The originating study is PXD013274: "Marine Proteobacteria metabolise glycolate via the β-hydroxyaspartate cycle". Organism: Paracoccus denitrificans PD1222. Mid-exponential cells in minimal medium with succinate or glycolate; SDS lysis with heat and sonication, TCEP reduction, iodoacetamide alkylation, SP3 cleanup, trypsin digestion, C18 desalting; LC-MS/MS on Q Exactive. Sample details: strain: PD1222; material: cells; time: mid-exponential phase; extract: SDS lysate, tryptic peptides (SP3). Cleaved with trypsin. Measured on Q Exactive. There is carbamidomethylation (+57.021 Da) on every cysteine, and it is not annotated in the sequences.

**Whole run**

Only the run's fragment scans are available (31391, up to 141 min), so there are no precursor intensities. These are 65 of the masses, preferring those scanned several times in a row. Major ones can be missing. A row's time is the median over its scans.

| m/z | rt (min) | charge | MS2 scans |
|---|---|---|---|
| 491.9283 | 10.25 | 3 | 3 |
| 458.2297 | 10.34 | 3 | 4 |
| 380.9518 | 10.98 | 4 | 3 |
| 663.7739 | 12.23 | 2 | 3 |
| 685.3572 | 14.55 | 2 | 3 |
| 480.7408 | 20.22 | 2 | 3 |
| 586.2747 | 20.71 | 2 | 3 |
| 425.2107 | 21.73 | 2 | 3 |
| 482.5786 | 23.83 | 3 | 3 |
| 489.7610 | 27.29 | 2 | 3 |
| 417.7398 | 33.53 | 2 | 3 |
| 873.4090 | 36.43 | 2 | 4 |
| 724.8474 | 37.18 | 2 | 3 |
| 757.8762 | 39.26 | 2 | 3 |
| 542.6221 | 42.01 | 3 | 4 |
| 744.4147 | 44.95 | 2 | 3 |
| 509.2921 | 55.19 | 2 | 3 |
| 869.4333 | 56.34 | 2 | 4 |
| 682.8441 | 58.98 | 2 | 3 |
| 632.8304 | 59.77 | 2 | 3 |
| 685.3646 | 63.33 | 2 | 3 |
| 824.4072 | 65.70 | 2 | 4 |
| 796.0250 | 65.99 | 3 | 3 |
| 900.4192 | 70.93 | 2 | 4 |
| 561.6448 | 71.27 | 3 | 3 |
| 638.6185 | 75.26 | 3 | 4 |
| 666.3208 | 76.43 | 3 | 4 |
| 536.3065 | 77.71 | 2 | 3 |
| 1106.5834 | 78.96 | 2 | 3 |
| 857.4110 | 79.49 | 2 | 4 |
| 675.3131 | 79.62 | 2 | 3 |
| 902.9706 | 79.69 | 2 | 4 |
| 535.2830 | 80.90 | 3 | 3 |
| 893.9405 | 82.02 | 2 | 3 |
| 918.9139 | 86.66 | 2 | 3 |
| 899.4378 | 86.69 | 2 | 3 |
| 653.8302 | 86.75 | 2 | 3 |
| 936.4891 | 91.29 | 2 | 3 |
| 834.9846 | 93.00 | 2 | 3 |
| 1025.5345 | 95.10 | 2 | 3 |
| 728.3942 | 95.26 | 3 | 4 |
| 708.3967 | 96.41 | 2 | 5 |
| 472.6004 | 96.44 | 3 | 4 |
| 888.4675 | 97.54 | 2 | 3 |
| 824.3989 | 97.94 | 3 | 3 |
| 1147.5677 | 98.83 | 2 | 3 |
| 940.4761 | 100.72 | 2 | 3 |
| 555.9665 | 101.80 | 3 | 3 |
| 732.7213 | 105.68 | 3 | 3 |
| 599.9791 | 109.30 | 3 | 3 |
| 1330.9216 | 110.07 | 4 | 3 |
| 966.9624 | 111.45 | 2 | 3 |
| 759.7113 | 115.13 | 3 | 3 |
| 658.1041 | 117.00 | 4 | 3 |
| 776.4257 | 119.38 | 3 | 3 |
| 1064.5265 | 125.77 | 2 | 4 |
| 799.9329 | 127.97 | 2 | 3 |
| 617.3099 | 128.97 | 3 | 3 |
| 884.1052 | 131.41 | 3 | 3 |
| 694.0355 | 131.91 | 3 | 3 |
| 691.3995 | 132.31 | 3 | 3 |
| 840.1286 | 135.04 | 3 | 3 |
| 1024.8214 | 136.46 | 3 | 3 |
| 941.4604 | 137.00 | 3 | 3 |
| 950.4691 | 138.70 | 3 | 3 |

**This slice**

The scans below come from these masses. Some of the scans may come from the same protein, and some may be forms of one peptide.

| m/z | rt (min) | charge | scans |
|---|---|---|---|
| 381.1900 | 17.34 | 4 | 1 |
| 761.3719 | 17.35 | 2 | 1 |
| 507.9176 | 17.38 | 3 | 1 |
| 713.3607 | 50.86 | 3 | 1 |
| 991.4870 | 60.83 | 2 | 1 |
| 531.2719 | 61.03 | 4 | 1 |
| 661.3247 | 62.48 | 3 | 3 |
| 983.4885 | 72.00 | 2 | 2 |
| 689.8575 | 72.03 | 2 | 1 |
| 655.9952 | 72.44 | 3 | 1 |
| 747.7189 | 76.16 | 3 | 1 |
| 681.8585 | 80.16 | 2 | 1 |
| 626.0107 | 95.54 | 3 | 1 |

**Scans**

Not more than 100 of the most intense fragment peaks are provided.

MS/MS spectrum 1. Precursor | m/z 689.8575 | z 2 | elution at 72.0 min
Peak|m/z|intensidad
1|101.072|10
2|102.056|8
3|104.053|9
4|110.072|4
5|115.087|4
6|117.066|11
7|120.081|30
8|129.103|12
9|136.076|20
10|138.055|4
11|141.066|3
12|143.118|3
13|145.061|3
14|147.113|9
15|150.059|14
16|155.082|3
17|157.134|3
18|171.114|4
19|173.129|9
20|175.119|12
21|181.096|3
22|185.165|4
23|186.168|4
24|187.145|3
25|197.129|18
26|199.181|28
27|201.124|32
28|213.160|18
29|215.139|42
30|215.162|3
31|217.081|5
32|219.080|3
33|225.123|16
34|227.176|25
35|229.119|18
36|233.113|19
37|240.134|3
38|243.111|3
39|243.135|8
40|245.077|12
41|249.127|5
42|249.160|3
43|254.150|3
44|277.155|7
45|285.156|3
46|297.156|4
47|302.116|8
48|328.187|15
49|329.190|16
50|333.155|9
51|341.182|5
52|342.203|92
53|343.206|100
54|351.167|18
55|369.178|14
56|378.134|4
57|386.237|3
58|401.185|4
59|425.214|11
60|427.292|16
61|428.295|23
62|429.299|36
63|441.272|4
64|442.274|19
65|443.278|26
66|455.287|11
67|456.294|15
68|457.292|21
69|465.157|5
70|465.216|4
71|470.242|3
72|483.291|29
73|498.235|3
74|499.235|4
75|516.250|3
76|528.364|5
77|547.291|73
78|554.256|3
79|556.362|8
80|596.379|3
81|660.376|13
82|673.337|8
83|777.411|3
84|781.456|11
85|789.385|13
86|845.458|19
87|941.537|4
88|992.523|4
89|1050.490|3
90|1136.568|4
Interpretation: ELGSFGQIPGM[Oxidation]VK
Match confidence: 99%
From: Small ribosomal subunit protein uS14 (rpsN, A1B040)
Marked peaks: 101.072 immonium Q, 102.056 a1, 104.053 immonium M, 120.081 immonium F, 129.103 y1-H2O, 147.113 y1, 215.139 a2, 225.123 b2-H2O, 243.135 b2, 302.116 int. PGM[Oxidation], 333.155 int. FGQ, 369.178 b4-H2O, 401.185 int. PGM[Oxidation]V, 483.291 y5-CH4SO, 516.250 b5-H2O, 547.291 y5, 596.379 y6-CH4SO, 660.376 y6, 781.456 y8-CH4SO, 845.458 y8, 992.523 y9, 1136.568 y11

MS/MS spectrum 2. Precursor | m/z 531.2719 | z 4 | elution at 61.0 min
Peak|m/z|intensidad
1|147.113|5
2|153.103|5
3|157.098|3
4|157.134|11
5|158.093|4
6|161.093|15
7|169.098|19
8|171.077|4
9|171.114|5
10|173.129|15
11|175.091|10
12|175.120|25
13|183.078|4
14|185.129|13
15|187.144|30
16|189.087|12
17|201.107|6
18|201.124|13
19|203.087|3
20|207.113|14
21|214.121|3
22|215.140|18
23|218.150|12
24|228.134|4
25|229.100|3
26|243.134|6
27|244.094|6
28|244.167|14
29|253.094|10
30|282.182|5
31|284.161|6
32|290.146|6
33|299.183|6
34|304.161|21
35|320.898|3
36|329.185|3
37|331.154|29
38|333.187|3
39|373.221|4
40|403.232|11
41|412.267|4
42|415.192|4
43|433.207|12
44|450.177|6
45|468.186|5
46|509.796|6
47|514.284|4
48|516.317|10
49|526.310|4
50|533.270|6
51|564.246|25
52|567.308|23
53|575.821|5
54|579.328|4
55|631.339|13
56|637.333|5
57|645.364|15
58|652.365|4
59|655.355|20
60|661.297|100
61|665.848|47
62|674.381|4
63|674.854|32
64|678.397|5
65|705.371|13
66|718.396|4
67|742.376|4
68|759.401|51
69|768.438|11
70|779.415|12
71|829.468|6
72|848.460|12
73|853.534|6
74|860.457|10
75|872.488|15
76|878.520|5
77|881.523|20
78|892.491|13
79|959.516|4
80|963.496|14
Interpretation: RAALNEIIHDQSLPMEER
Match confidence: 99%
From: Small ribosomal subunit protein uS14 (rpsN, A1B040)
Marked peaks: 157.134 int. AL-CO, 158.093 y1-NH3, 173.129 int. SL-CO, 175.120 y1, 185.129 int. AL, 201.107 int. PM-CO, 201.124 int. SL, 215.140 int. EI-CO, 228.134 int. LN, 229.100 int. PM, 243.134 int. EI, 244.094 int. NE, 253.094 int. HD, 299.183 b3, 304.161 y2, 329.185 int. QSL, 331.154 y5++, 412.267 b4, 415.192 y3-H2O, 433.207 y3, 468.186 int. HDQS, 509.796 b9++, 526.310 b5, 564.246 y4, 567.308 b10++, 631.339 b11++, 655.355 b6, 661.297 y5, 665.848 b12-H2O++, 674.854 b12++, 768.438 b7, 881.523 b8

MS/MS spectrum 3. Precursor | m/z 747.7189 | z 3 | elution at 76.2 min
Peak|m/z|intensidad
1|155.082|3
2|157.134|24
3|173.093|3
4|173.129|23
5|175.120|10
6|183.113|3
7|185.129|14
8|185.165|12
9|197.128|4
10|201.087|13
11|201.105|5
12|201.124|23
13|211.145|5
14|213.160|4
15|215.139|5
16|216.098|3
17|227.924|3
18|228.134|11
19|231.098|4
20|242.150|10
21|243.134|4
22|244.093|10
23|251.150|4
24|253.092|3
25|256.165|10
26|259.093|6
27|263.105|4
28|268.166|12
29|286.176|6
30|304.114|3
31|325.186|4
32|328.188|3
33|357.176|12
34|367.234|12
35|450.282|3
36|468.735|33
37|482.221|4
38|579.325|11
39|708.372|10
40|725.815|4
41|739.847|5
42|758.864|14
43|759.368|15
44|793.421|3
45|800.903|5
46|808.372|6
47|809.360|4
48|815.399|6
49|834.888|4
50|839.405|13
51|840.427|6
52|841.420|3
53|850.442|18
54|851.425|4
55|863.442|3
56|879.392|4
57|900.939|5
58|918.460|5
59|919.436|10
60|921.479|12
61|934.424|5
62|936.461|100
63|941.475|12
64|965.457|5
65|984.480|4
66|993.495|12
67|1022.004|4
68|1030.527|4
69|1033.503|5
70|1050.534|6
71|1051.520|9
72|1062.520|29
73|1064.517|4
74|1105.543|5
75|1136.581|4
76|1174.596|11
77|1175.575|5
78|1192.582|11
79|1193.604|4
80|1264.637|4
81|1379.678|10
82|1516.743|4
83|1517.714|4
Interpretation: AALNEIIHDQSLPMEERFK
Match confidence: 99%
From: Small ribosomal subunit protein uS14 (rpsN, A1B040)
Marked peaks: 256.165 b3, 357.176 int. LNE, 450.282 y3, 468.735 y7++, 482.221 b5-NH3, 579.325 y4, 708.372 y5, 758.864 y12++, 759.368 y12++ isotope, 815.399 y13++, 839.405 y6, 863.442 y14-NH3++, 918.460 y7-H2O, 919.436 y7-NH3, 936.461 y7, 984.480 y16-H2O++, 993.495 y16++, 1105.543 b10, 1136.581 y9, 1174.596 b11-H2O, 1175.575 b11-NH3, 1192.582 b11, 1264.637 y10, 1379.678 y11, 1516.743 y12

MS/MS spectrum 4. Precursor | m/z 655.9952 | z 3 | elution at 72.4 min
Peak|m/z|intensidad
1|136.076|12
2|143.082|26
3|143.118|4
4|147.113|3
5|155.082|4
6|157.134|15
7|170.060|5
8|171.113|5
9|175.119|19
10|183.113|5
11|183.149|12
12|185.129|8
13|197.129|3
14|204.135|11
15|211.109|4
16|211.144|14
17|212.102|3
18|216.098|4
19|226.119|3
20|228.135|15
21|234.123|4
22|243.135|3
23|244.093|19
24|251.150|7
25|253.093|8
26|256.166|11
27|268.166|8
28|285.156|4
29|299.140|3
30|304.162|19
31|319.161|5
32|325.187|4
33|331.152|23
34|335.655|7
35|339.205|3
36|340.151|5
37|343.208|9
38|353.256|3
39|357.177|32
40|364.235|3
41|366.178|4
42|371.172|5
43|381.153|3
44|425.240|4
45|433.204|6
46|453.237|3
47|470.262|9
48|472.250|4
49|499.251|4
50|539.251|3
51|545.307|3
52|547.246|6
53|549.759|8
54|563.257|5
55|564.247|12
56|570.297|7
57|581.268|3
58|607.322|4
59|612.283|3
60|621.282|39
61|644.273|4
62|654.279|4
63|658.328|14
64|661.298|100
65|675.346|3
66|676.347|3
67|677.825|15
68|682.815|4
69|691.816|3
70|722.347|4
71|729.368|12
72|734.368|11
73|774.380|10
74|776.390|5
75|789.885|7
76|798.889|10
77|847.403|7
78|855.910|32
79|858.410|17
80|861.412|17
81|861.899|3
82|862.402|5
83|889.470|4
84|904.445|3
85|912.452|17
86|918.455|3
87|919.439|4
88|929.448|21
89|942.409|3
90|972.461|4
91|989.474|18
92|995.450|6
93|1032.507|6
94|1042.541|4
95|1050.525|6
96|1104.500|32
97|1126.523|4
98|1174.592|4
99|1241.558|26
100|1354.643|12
Relative to scan 2, this peptide measures about 156.09 Da lighter. The peaks in common include that scan's y1, y2, y3, y4, y5 and y5++. Shifted by that mass: scan 2's b4 to 256.166 (b3 here), b6 to 499.251 (b5 here).
Interpretation: AALNEIIHDQSLPMEER
Match confidence: 99%
From: Small ribosomal subunit protein uS14 (rpsN, A1B040)
Marked peaks: 143.082 b2, 157.134 int. AL-CO, 175.119 y1, 183.149 int. LP-CO, 185.129 int. AL, 211.144 int. LP, 216.098 int. QS, 228.135 int. LN, 243.135 int. EI, 244.093 int. NE, 251.150 int. IH, 253.093 int. HD, 256.166 b3, 304.162 y2, 331.152 y5++, 357.177 int. LNE, 364.235 int. IIH, 366.178 int. IHD, 381.153 int. HDQ, 433.204 y3, 470.262 int. LNEI, 499.251 b5, 564.247 y4, 612.283 y10-H2O++, 621.282 y10++, 644.273 y5-NH3, 661.298 y5, 677.825 y11++, 734.368 y12++, 774.380 y6, 789.885 y13-H2O++, 798.889 y13++, 847.403 y14-NH3++, 855.910 y14++, 861.412 y7, 912.452 y15++, 989.474 y8, 1104.500 y9, 1174.592 b11-H2O, 1241.558 y10, 1354.643 y11

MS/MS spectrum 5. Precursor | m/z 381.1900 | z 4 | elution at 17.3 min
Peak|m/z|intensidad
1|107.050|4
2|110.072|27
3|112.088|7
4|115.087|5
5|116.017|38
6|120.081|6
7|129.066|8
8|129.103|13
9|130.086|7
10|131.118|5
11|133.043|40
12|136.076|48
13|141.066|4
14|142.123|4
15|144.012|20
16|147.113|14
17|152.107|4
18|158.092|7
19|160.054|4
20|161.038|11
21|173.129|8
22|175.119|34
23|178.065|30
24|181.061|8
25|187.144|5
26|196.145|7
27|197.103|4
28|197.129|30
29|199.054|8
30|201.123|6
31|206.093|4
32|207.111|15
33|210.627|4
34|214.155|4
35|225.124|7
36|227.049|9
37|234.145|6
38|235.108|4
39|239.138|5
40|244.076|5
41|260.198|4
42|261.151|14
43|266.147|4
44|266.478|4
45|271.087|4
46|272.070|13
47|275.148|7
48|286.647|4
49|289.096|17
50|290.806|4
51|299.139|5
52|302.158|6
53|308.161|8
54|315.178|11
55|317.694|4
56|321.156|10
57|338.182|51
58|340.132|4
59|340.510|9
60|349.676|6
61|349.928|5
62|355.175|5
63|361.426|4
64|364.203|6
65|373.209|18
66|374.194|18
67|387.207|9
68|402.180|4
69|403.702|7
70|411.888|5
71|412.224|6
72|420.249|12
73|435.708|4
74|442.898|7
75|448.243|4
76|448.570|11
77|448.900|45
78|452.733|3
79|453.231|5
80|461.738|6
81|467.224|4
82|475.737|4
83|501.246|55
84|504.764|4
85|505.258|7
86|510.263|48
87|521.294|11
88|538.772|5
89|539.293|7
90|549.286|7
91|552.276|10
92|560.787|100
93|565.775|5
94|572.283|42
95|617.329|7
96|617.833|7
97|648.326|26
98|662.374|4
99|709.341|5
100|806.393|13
Interpretation: CQLTGRPHAYYR
Match confidence: 99%
From: Small ribosomal subunit protein uS14 (rpsN, A1B040)
Marked peaks: 110.072 immonium H, 112.088 immonium R-NH3, 133.043 a1, 136.076 immonium Y, 158.092 y1-NH3, 175.119 y1, 235.108 int. AY, 271.087 b2-H2O, 272.070 b2-NH3, 286.647 y4++, 289.096 b2, 315.178 int. TGR, 321.156 y2-NH3, 338.182 y2, 340.510 y8+++, 349.676 b6-H2O++, 355.175 y5++, 374.194 y9+++, 402.180 b3, 403.702 y6++, 411.888 y10+++, 412.224 y10+++ isotope, 448.243 int. GRPH, 467.224 b8-NH3++, 475.737 b8++, 501.246 y3, 510.263 y8++, 552.276 y9-NH3++, 560.787 y9++, 572.283 y4, 617.329 y10++, 617.833 y10++ isotope, 709.341 y5, 806.393 y6

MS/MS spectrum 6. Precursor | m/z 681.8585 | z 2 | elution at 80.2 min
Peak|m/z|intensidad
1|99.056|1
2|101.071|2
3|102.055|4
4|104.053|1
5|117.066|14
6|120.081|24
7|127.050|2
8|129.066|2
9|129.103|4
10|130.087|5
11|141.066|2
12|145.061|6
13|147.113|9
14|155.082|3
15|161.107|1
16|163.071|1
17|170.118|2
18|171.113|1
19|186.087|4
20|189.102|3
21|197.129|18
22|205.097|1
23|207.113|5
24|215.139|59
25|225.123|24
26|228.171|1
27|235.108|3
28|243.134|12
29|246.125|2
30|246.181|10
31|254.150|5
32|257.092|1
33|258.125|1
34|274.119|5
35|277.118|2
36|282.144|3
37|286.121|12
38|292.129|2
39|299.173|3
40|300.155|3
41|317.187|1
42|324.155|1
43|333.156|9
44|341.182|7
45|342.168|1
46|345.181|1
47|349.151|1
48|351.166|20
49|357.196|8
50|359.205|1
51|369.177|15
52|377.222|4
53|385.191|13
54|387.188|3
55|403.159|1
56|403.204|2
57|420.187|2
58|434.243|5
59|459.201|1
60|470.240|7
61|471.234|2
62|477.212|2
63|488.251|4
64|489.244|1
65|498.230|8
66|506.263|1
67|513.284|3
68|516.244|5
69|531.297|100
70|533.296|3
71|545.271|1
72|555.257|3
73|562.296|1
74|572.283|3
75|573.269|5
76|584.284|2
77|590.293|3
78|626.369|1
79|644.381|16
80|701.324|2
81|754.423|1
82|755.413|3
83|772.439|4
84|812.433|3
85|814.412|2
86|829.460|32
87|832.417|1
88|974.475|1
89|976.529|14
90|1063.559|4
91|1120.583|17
Relative to scan 1, this peptide measures about 16.00 Da lighter. Recurring here: that scan's b2 and y1. Moved by the same mass: that scan's y5 to 531.297, y6 to 644.381, y8 to 829.460, y9 to 976.529, y11 to 1120.583.
Interpretation: ELGSFGQIPGMVK
Match confidence: 99%
From: Small ribosomal subunit protein uS14 (rpsN, A1B040)
Marked peaks: 101.071 immonium Q, 102.055 a1, 104.053 immonium M, 117.066 int. GS-CO, 120.081 immonium F, 127.050 int. GS-H2O, 129.103 y1-H2O, 130.087 y1-NH3, 145.061 int. GS, 147.113 y1, 155.082 int. PG, 171.113 int. LG, 186.087 int. GQ, 205.097 int. FG, 207.113 int. SF-CO, 215.139 a2, 225.123 b2-H2O, 228.171 y2-H2O, 235.108 int. SF, 243.134 b2, 246.181 y2, 274.119 int. GSF-H2O, 282.144 b3-H2O, 286.121 int. PGM, 292.129 int. GSF, 299.173 int. GQI, 300.155 b3, 333.156 int. FGQ, 349.151 int. GSFG, 369.177 b4-H2O, 377.222 y3, 385.191 int. PGMV, 387.188 b4, 420.187 int. SFGQ, 434.243 y4, 516.244 b5-H2O, 531.297 y5, 573.269 b6-H2O, 644.381 y6, 701.324 b7-H2O, 755.413 y7-NH3, 772.439 y7, 812.433 y8-NH3, 814.412 b8-H2O, 829.460 y8, 832.417 b8, 976.529 y9, 1063.559 y10, 1120.583 y11

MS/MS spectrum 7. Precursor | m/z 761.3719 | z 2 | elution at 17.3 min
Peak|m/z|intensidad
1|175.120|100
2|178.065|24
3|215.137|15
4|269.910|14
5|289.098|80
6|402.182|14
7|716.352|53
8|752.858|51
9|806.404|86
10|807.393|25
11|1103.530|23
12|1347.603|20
Same neutral mass as scan 5, in a different charge state and at about the same time. Recurring here: scan 5's b2, b3, y1 and y6.
Interpretation: CQLTGRPHAYYR
Match confidence: 90%
From: Small ribosomal subunit protein uS14 (rpsN, A1B040)
Marked peaks: 175.120 y1, 289.098 b2, 402.182 b3, 716.352 b6, 752.858 precursor-NH3++, 806.404 y6, 1103.530 y9-NH3

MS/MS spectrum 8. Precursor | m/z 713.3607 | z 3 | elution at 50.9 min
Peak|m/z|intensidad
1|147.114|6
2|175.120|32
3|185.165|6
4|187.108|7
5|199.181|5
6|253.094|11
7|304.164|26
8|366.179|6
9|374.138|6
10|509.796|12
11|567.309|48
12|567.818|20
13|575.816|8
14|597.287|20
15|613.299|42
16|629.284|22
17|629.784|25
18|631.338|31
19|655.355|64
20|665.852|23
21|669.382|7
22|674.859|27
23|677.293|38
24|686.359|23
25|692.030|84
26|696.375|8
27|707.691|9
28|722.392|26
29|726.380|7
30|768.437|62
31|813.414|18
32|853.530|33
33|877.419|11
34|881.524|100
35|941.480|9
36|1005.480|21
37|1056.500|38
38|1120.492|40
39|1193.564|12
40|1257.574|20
Against scan 2, the neutral mass is about 16.00 Da heavier. Recurring here: scan 2's b7, b8, b9++, b10++, b11++, b12++, y1 and y2. Moved by the same mass: that scan's y5 to 677.293.
Interpretation: RAALNEIIHDQSLPM[Oxidation]EER
Match confidence: 99%
From: Small ribosomal subunit protein uS14 (rpsN, A1B040)
Marked peaks: 175.120 y1, 253.094 int. HD, 304.164 y2, 366.179 int. IHD, 374.138 int. PM[Oxidation]E, 509.796 b9++, 567.309 b10++, 597.287 y10-CH4SO++, 613.299 y5-CH4SO, 629.284 y10++, 629.784 y10++ isotope, 631.338 b11++, 655.355 b6, 665.852 b12-H2O++, 674.859 b12++, 677.293 y5, 692.030 precursor-CH4SO+++, 707.691 precursor-NH3+++, 722.392 b13-H2O++, 726.380 y6-CH4SO, 768.437 b7, 813.414 y7-CH4SO, 853.530 a8, 877.419 y7, 881.524 b8, 1005.480 y8, 1056.500 y9-CH4SO, 1120.492 y9, 1193.564 y10-CH4SO, 1257.574 y10

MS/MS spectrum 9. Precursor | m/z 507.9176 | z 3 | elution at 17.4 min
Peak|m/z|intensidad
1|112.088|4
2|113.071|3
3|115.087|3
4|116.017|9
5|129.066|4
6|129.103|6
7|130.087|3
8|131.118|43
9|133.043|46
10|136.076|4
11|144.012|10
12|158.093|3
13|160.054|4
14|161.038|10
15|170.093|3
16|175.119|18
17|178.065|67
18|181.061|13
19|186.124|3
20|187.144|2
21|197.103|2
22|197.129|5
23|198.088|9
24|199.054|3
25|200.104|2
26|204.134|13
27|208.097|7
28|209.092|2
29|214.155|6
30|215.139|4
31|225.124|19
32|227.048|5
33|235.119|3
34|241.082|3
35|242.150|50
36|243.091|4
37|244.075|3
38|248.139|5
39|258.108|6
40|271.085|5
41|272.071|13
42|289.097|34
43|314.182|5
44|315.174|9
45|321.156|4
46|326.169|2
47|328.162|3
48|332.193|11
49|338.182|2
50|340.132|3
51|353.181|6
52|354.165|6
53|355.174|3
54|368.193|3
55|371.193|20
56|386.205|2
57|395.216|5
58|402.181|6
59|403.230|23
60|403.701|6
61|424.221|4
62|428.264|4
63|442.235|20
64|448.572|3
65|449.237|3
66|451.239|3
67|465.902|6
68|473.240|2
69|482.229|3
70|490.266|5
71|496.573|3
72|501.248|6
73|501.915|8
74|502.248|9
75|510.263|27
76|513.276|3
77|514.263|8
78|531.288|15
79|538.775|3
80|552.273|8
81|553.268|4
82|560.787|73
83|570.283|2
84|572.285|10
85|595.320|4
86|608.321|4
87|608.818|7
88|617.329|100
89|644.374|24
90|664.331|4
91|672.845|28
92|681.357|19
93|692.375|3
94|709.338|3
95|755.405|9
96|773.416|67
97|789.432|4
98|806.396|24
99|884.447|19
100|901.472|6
The same neutral mass as scan 5, at another charge and at about the same time. The peaks in common include that scan's y4, y5, y5++, y6, y6++, y8++, y9++ and y10++.
Interpretation: CQLTGRPHAYYR
Match confidence: 99%
From: Small ribosomal subunit protein uS14 (rpsN, A1B040)
Marked peaks: 112.088 immonium R-NH3, 133.043 a1, 136.076 immonium Y, 158.093 y1-NH3, 175.119 y1, 187.144 int. LT-CO, 197.129 int. LT-H2O, 215.139 int. LT, 235.119 int. PH, 271.085 b2-H2O, 272.071 b2-NH3, 289.097 b2, 321.156 y2-NH3, 338.182 y2, 355.174 y5++, 402.181 b3, 403.701 y6++, 428.264 int. LTGR, 473.240 y7-NH3++, 501.248 y3, 501.915 precursor-H2O+++, 502.248 precursor-NH3+++, 510.263 y8++, 552.273 y9-NH3++, 560.787 y9++, 572.285 y4, 608.321 y10-H2O++, 608.818 y10-NH3++, 617.329 y10++, 672.845 y11-NH3++, 681.357 y11++, 709.338 y5, 806.396 y6
Likely also present: LQELQAQGK, charge 2, m/z 507.78; its peaks: 204.134 y2, 242.150 b2, 332.193 y3, 371.193 b3, 403.230 y4, 531.288 y5, 644.374 y6, 773.416 y7, 901.472 y8

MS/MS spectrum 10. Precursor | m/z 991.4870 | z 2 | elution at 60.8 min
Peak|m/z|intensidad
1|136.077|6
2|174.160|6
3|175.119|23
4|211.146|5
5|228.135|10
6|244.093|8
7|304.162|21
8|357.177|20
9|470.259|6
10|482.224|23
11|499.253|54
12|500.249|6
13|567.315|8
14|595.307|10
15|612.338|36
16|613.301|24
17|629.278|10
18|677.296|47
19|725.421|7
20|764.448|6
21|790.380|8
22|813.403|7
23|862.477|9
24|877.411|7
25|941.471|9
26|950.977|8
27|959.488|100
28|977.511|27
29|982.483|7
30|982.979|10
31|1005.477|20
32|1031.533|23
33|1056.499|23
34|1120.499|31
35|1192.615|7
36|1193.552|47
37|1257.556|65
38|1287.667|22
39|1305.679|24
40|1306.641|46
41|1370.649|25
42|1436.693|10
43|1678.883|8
Against scan 4, the neutral mass is about 16.00 Da heavier. The peaks in common include that scan's b5, y1 and y2. Moved by the same mass: scan 4's y5 to 677.296, y6 to 790.380, y7 to 877.411, y8 to 1005.477, y9 to 1120.499.
Interpretation: AALNEIIHDQSLPM[Oxidation]EER
Match confidence: 99%
From: Small ribosomal subunit protein uS14 (rpsN, A1B040)
Marked peaks: 175.119 y1, 211.146 int. LP, 228.135 int. LN, 244.093 int. NE, 304.162 y2, 357.177 int. LNE, 482.224 b5-NH3, 499.253 b5, 595.307 b6-NH3, 612.338 b6, 613.301 y5-CH4SO, 629.278 y10++, 677.296 y5, 725.421 b7, 790.380 y6, 862.477 b8, 877.411 y7, 941.471 y8-CH4SO, 959.488 b9-H2O, 977.511 b9, 982.483 precursor-H2O++, 982.979 precursor-NH3++, 1005.477 y8, 1056.499 y9-CH4SO, 1120.499 y9, 1192.615 b11, 1193.552 y10-CH4SO, 1257.556 y10, 1287.667 b12-H2O, 1305.679 b12, 1306.641 y11-CH4SO, 1370.649 y11

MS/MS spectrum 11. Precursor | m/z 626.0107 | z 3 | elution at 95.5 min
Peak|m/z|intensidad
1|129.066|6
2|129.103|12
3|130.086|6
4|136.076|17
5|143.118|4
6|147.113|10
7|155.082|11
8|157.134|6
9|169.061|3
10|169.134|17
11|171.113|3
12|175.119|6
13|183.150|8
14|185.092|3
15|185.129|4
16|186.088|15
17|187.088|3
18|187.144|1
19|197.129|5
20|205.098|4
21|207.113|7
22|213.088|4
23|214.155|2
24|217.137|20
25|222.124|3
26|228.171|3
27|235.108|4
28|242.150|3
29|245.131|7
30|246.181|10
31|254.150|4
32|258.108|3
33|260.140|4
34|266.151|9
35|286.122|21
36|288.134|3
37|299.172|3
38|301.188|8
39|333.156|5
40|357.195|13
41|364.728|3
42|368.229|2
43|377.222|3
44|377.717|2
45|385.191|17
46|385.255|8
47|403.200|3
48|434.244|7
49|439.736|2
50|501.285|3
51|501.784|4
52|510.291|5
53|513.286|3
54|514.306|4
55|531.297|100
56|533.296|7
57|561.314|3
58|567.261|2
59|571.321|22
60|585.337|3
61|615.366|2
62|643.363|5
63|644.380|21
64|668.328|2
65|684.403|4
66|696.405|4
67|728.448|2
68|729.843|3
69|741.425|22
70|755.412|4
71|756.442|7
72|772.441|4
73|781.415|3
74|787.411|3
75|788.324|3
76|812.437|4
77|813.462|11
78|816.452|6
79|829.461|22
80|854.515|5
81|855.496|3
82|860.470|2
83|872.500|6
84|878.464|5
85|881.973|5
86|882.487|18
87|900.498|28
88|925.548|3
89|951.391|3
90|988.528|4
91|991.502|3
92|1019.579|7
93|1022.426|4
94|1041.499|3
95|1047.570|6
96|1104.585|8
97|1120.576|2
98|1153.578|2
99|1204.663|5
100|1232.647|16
Compared with scan 6, the neutral mass is about 513.31 Da heavier. Recurring here: scan 6's y2, y3, y4, y5, y6, y7, y8 and y11. Shifted by that mass: scan 6's b2 to 756.442 (b6 here), b3 to 813.462 (b7 here), b4 to 900.498 (b8 here).
Interpretation: IMLRELGSFGQIPGMVK
Match confidence: 99%
From: Small ribosomal subunit protein uS14 (rpsN, A1B040)
Marked peaks: 129.103 y1-H2O, 130.086 y1-NH3, 143.118 int. LG-CO, 147.113 y1, 155.082 int. PG, 171.113 int. LG, 186.088 int. GQ, 205.098 int. FG, 207.113 int. SF-CO, 214.155 int. QI-CO, 217.137 a2, 228.171 y2-H2O, 235.108 int. SF, 242.150 int. QI, 245.131 b2, 246.181 y2, 266.151 y5++, 286.122 int. PGM, 299.172 int. GQI, 333.156 int. FGQ, 377.222 y3, 385.191 int. PGMV, 434.244 y4, 531.297 y5, 615.366 a5, 643.363 b5, 644.380 y6, 728.448 a6, 755.412 y7-NH3, 756.442 b6, 772.441 y7, 812.437 y8-NH3, 813.462 b7, 816.452 y15++, 829.461 y8, 872.500 a8, 881.973 y16++, 882.487 b8-H2O, 900.498 b8, 1047.570 b9, 1104.585 b10, 1120.576 y11, 1232.647 b11
Likely also present: AGEAGAMEAYALGLGEPLR, charge 3, m/z 625.98; its peaks: 129.066 b2, 175.119 y1, 258.108 b3, 385.255 y3, 571.321 y5, 684.403 y6, 741.425 y7, 788.324 b9, 854.515 y8, 925.548 y9, 951.391 b10, 1022.426 b11

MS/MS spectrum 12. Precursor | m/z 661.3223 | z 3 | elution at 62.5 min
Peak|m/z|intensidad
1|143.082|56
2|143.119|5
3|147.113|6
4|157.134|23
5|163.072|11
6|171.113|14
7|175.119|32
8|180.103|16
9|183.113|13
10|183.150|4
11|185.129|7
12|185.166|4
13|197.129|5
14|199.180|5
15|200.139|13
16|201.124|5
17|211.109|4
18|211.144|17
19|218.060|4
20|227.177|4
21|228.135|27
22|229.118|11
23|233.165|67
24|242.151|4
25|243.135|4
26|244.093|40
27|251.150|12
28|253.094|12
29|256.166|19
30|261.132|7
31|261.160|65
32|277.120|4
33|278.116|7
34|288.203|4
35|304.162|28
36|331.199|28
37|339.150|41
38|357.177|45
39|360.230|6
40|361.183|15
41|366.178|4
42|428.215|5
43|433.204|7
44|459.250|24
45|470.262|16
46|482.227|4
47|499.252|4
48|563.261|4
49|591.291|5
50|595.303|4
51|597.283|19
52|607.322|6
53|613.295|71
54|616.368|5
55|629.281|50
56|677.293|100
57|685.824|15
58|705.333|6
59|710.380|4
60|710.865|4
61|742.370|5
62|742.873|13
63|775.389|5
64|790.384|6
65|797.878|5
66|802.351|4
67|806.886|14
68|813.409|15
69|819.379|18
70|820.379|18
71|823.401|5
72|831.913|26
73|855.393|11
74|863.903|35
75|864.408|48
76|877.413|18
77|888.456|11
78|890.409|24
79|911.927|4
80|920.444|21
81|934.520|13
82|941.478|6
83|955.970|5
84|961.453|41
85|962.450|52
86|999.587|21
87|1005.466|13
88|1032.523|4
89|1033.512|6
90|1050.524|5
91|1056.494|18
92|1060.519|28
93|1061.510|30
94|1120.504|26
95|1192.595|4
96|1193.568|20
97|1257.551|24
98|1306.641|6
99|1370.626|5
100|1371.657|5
Same neutral mass as scan 10, in a different charge state, but 2 min later. Shared peaks include that scan's y2, y5, y6, y7, y8, y9, y10 and y10++.
Interpretation: AALNEIIHDQSLPM[Oxidation]EER
Match confidence: 90%
From: Small ribosomal subunit protein uS14 (rpsN, A1B040)
Marked peaks: 143.082 b2, 175.119 y1, 256.166 b3, 304.162 y2, 339.150 y5++, 357.177 int. LNE, 366.178 int. IHD, 428.215 int. ALNE, 433.204 y3, 470.262 int. LNEI, 482.227 b5-NH3, 499.252 b5, 597.283 y10-CH4SO++, 613.295 y5-CH4SO, 629.281 y10++, 677.293 y5, 685.824 y11++, 742.370 y12++, 775.389 b14++, 790.384 y6, 797.878 y13-H2O++, 806.886 y13++, 813.409 y7-CH4SO, 831.913 y14-CH4SO++, 855.393 y14-NH3++, 863.903 y14++, 864.408 y14++ isotope, 877.413 y7, 888.456 y15-CH4SO++, 920.444 y15++, 955.970 y16++, 1005.466 y8, 1056.494 y9-CH4SO, 1120.504 y9, 1192.595 b11, 1257.551 y10, 1306.641 y11-CH4SO

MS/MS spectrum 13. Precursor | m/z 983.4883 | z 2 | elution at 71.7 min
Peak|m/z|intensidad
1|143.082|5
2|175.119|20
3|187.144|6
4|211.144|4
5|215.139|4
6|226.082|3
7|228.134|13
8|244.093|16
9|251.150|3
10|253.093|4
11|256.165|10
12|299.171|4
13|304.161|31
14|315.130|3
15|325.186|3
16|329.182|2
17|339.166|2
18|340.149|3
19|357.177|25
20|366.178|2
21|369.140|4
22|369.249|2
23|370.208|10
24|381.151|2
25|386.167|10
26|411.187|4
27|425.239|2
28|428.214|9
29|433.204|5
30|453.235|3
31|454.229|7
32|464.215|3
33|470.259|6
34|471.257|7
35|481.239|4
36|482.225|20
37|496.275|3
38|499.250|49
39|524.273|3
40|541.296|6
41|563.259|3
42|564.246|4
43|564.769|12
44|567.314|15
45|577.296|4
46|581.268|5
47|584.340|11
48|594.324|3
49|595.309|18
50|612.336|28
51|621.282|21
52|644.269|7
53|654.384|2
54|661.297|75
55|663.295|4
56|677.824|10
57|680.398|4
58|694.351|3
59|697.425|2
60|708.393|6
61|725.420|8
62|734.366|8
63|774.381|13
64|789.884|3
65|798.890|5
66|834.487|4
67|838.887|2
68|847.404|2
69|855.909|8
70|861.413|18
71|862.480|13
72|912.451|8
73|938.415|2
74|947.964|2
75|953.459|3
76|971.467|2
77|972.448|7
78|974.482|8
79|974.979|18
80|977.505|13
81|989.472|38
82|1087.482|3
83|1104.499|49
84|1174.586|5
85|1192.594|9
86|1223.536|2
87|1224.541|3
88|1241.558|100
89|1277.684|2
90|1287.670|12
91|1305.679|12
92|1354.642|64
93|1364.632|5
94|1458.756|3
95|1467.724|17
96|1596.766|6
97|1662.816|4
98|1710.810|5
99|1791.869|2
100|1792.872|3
The same neutral mass as scan 4, in a different charge state. Recurring here: scan 4's y10, y10++, y11, y11++, y12++, y13++, y14++ and y15++.
Interpretation: AALNEIIHDQSLPMEER
Match confidence: 99%
From: Small ribosomal subunit protein uS14 (rpsN, A1B040)
Marked peaks: 143.082 b2, 175.119 y1, 211.144 int. LP, 226.082 int. NE-H2O, 228.134 int. LN, 244.093 int. NE, 251.150 int. IH, 253.093 int. HD, 256.165 b3, 299.171 int. ALN, 304.161 y2, 329.182 int. QSL, 339.166 int. LNE-H2O, 357.177 int. LNE, 366.178 int. IHD, 370.208 b4, 381.151 int. HDQ, 428.214 int. ALNE, 433.204 y3, 470.259 int. LNEI, 471.257 a5, 481.239 b5-H2O, 482.225 b5-NH3, 499.250 b5, 564.246 y4, 584.340 a6, 594.324 b6-H2O, 595.309 b6-NH3, 612.336 b6, 621.282 y10++, 644.269 y5-NH3, 661.297 y5, 677.824 y11++, 697.425 a7, 708.393 b7-NH3, 725.420 b7, 734.366 y12++, 774.381 y6, 789.884 y13-H2O++, 798.890 y13++, 834.487 a8, 847.404 y14-NH3++, 855.909 y14++, 861.413 y7, 862.480 b8, 912.451 y15++, 947.964 y16++, 971.467 y8-H2O, 972.448 y8-NH3, 974.482 precursor-H2O++, 974.979 precursor-NH3++, 977.505 b9, 989.472 y8, 1104.499 y9, 1174.586 b11-H2O, 1192.594 b11, 1223.536 y10-H2O, 1224.541 y10-NH3, 1241.558 y10, 1277.684 a12, 1287.670 b12-H2O, 1305.679 b12, 1354.642 y11, 1467.724 y12, 1596.766 y13, 1662.816 b15, 1710.810 y14, 1791.869 b16, 1792.872 b16 isotope

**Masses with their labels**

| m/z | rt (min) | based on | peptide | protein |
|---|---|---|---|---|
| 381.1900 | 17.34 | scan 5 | CQLTGRPHAYYR | rpsN |
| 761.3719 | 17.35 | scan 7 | CQLTGRPHAYYR | rpsN |
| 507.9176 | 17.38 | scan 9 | CQLTGRPHAYYR | rpsN |
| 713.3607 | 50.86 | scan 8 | RAALNEIIHDQSLPM[Oxidation]EER | rpsN |
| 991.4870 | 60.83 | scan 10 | AALNEIIHDQSLPM[Oxidation]EER | rpsN |
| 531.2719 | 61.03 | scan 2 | RAALNEIIHDQSLPMEER | rpsN |
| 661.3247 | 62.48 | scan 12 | AALNEIIHDQSLPM[Oxidation]EER | rpsN |
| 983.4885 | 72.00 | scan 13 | AALNEIIHDQSLPMEER | rpsN |
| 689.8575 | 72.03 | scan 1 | ELGSFGQIPGM[Oxidation]VK | rpsN |
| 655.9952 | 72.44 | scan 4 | AALNEIIHDQSLPMEER | rpsN |
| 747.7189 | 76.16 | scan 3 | AALNEIIHDQSLPMEERFK | rpsN |
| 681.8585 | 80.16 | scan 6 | ELGSFGQIPGMVK | rpsN |
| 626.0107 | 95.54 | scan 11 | IMLRELGSFGQIPGMVK | rpsN |

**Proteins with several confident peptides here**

- Scans 1, 2, 3, 4, 5, 6, 7, 8, 9, 10, 11, 12 and 13: 6 peptides of Small ribosomal subunit protein uS14 (rpsN, A1B040). These scans cover residues 24-43, 64-75 and 82-98 of its 101 residues.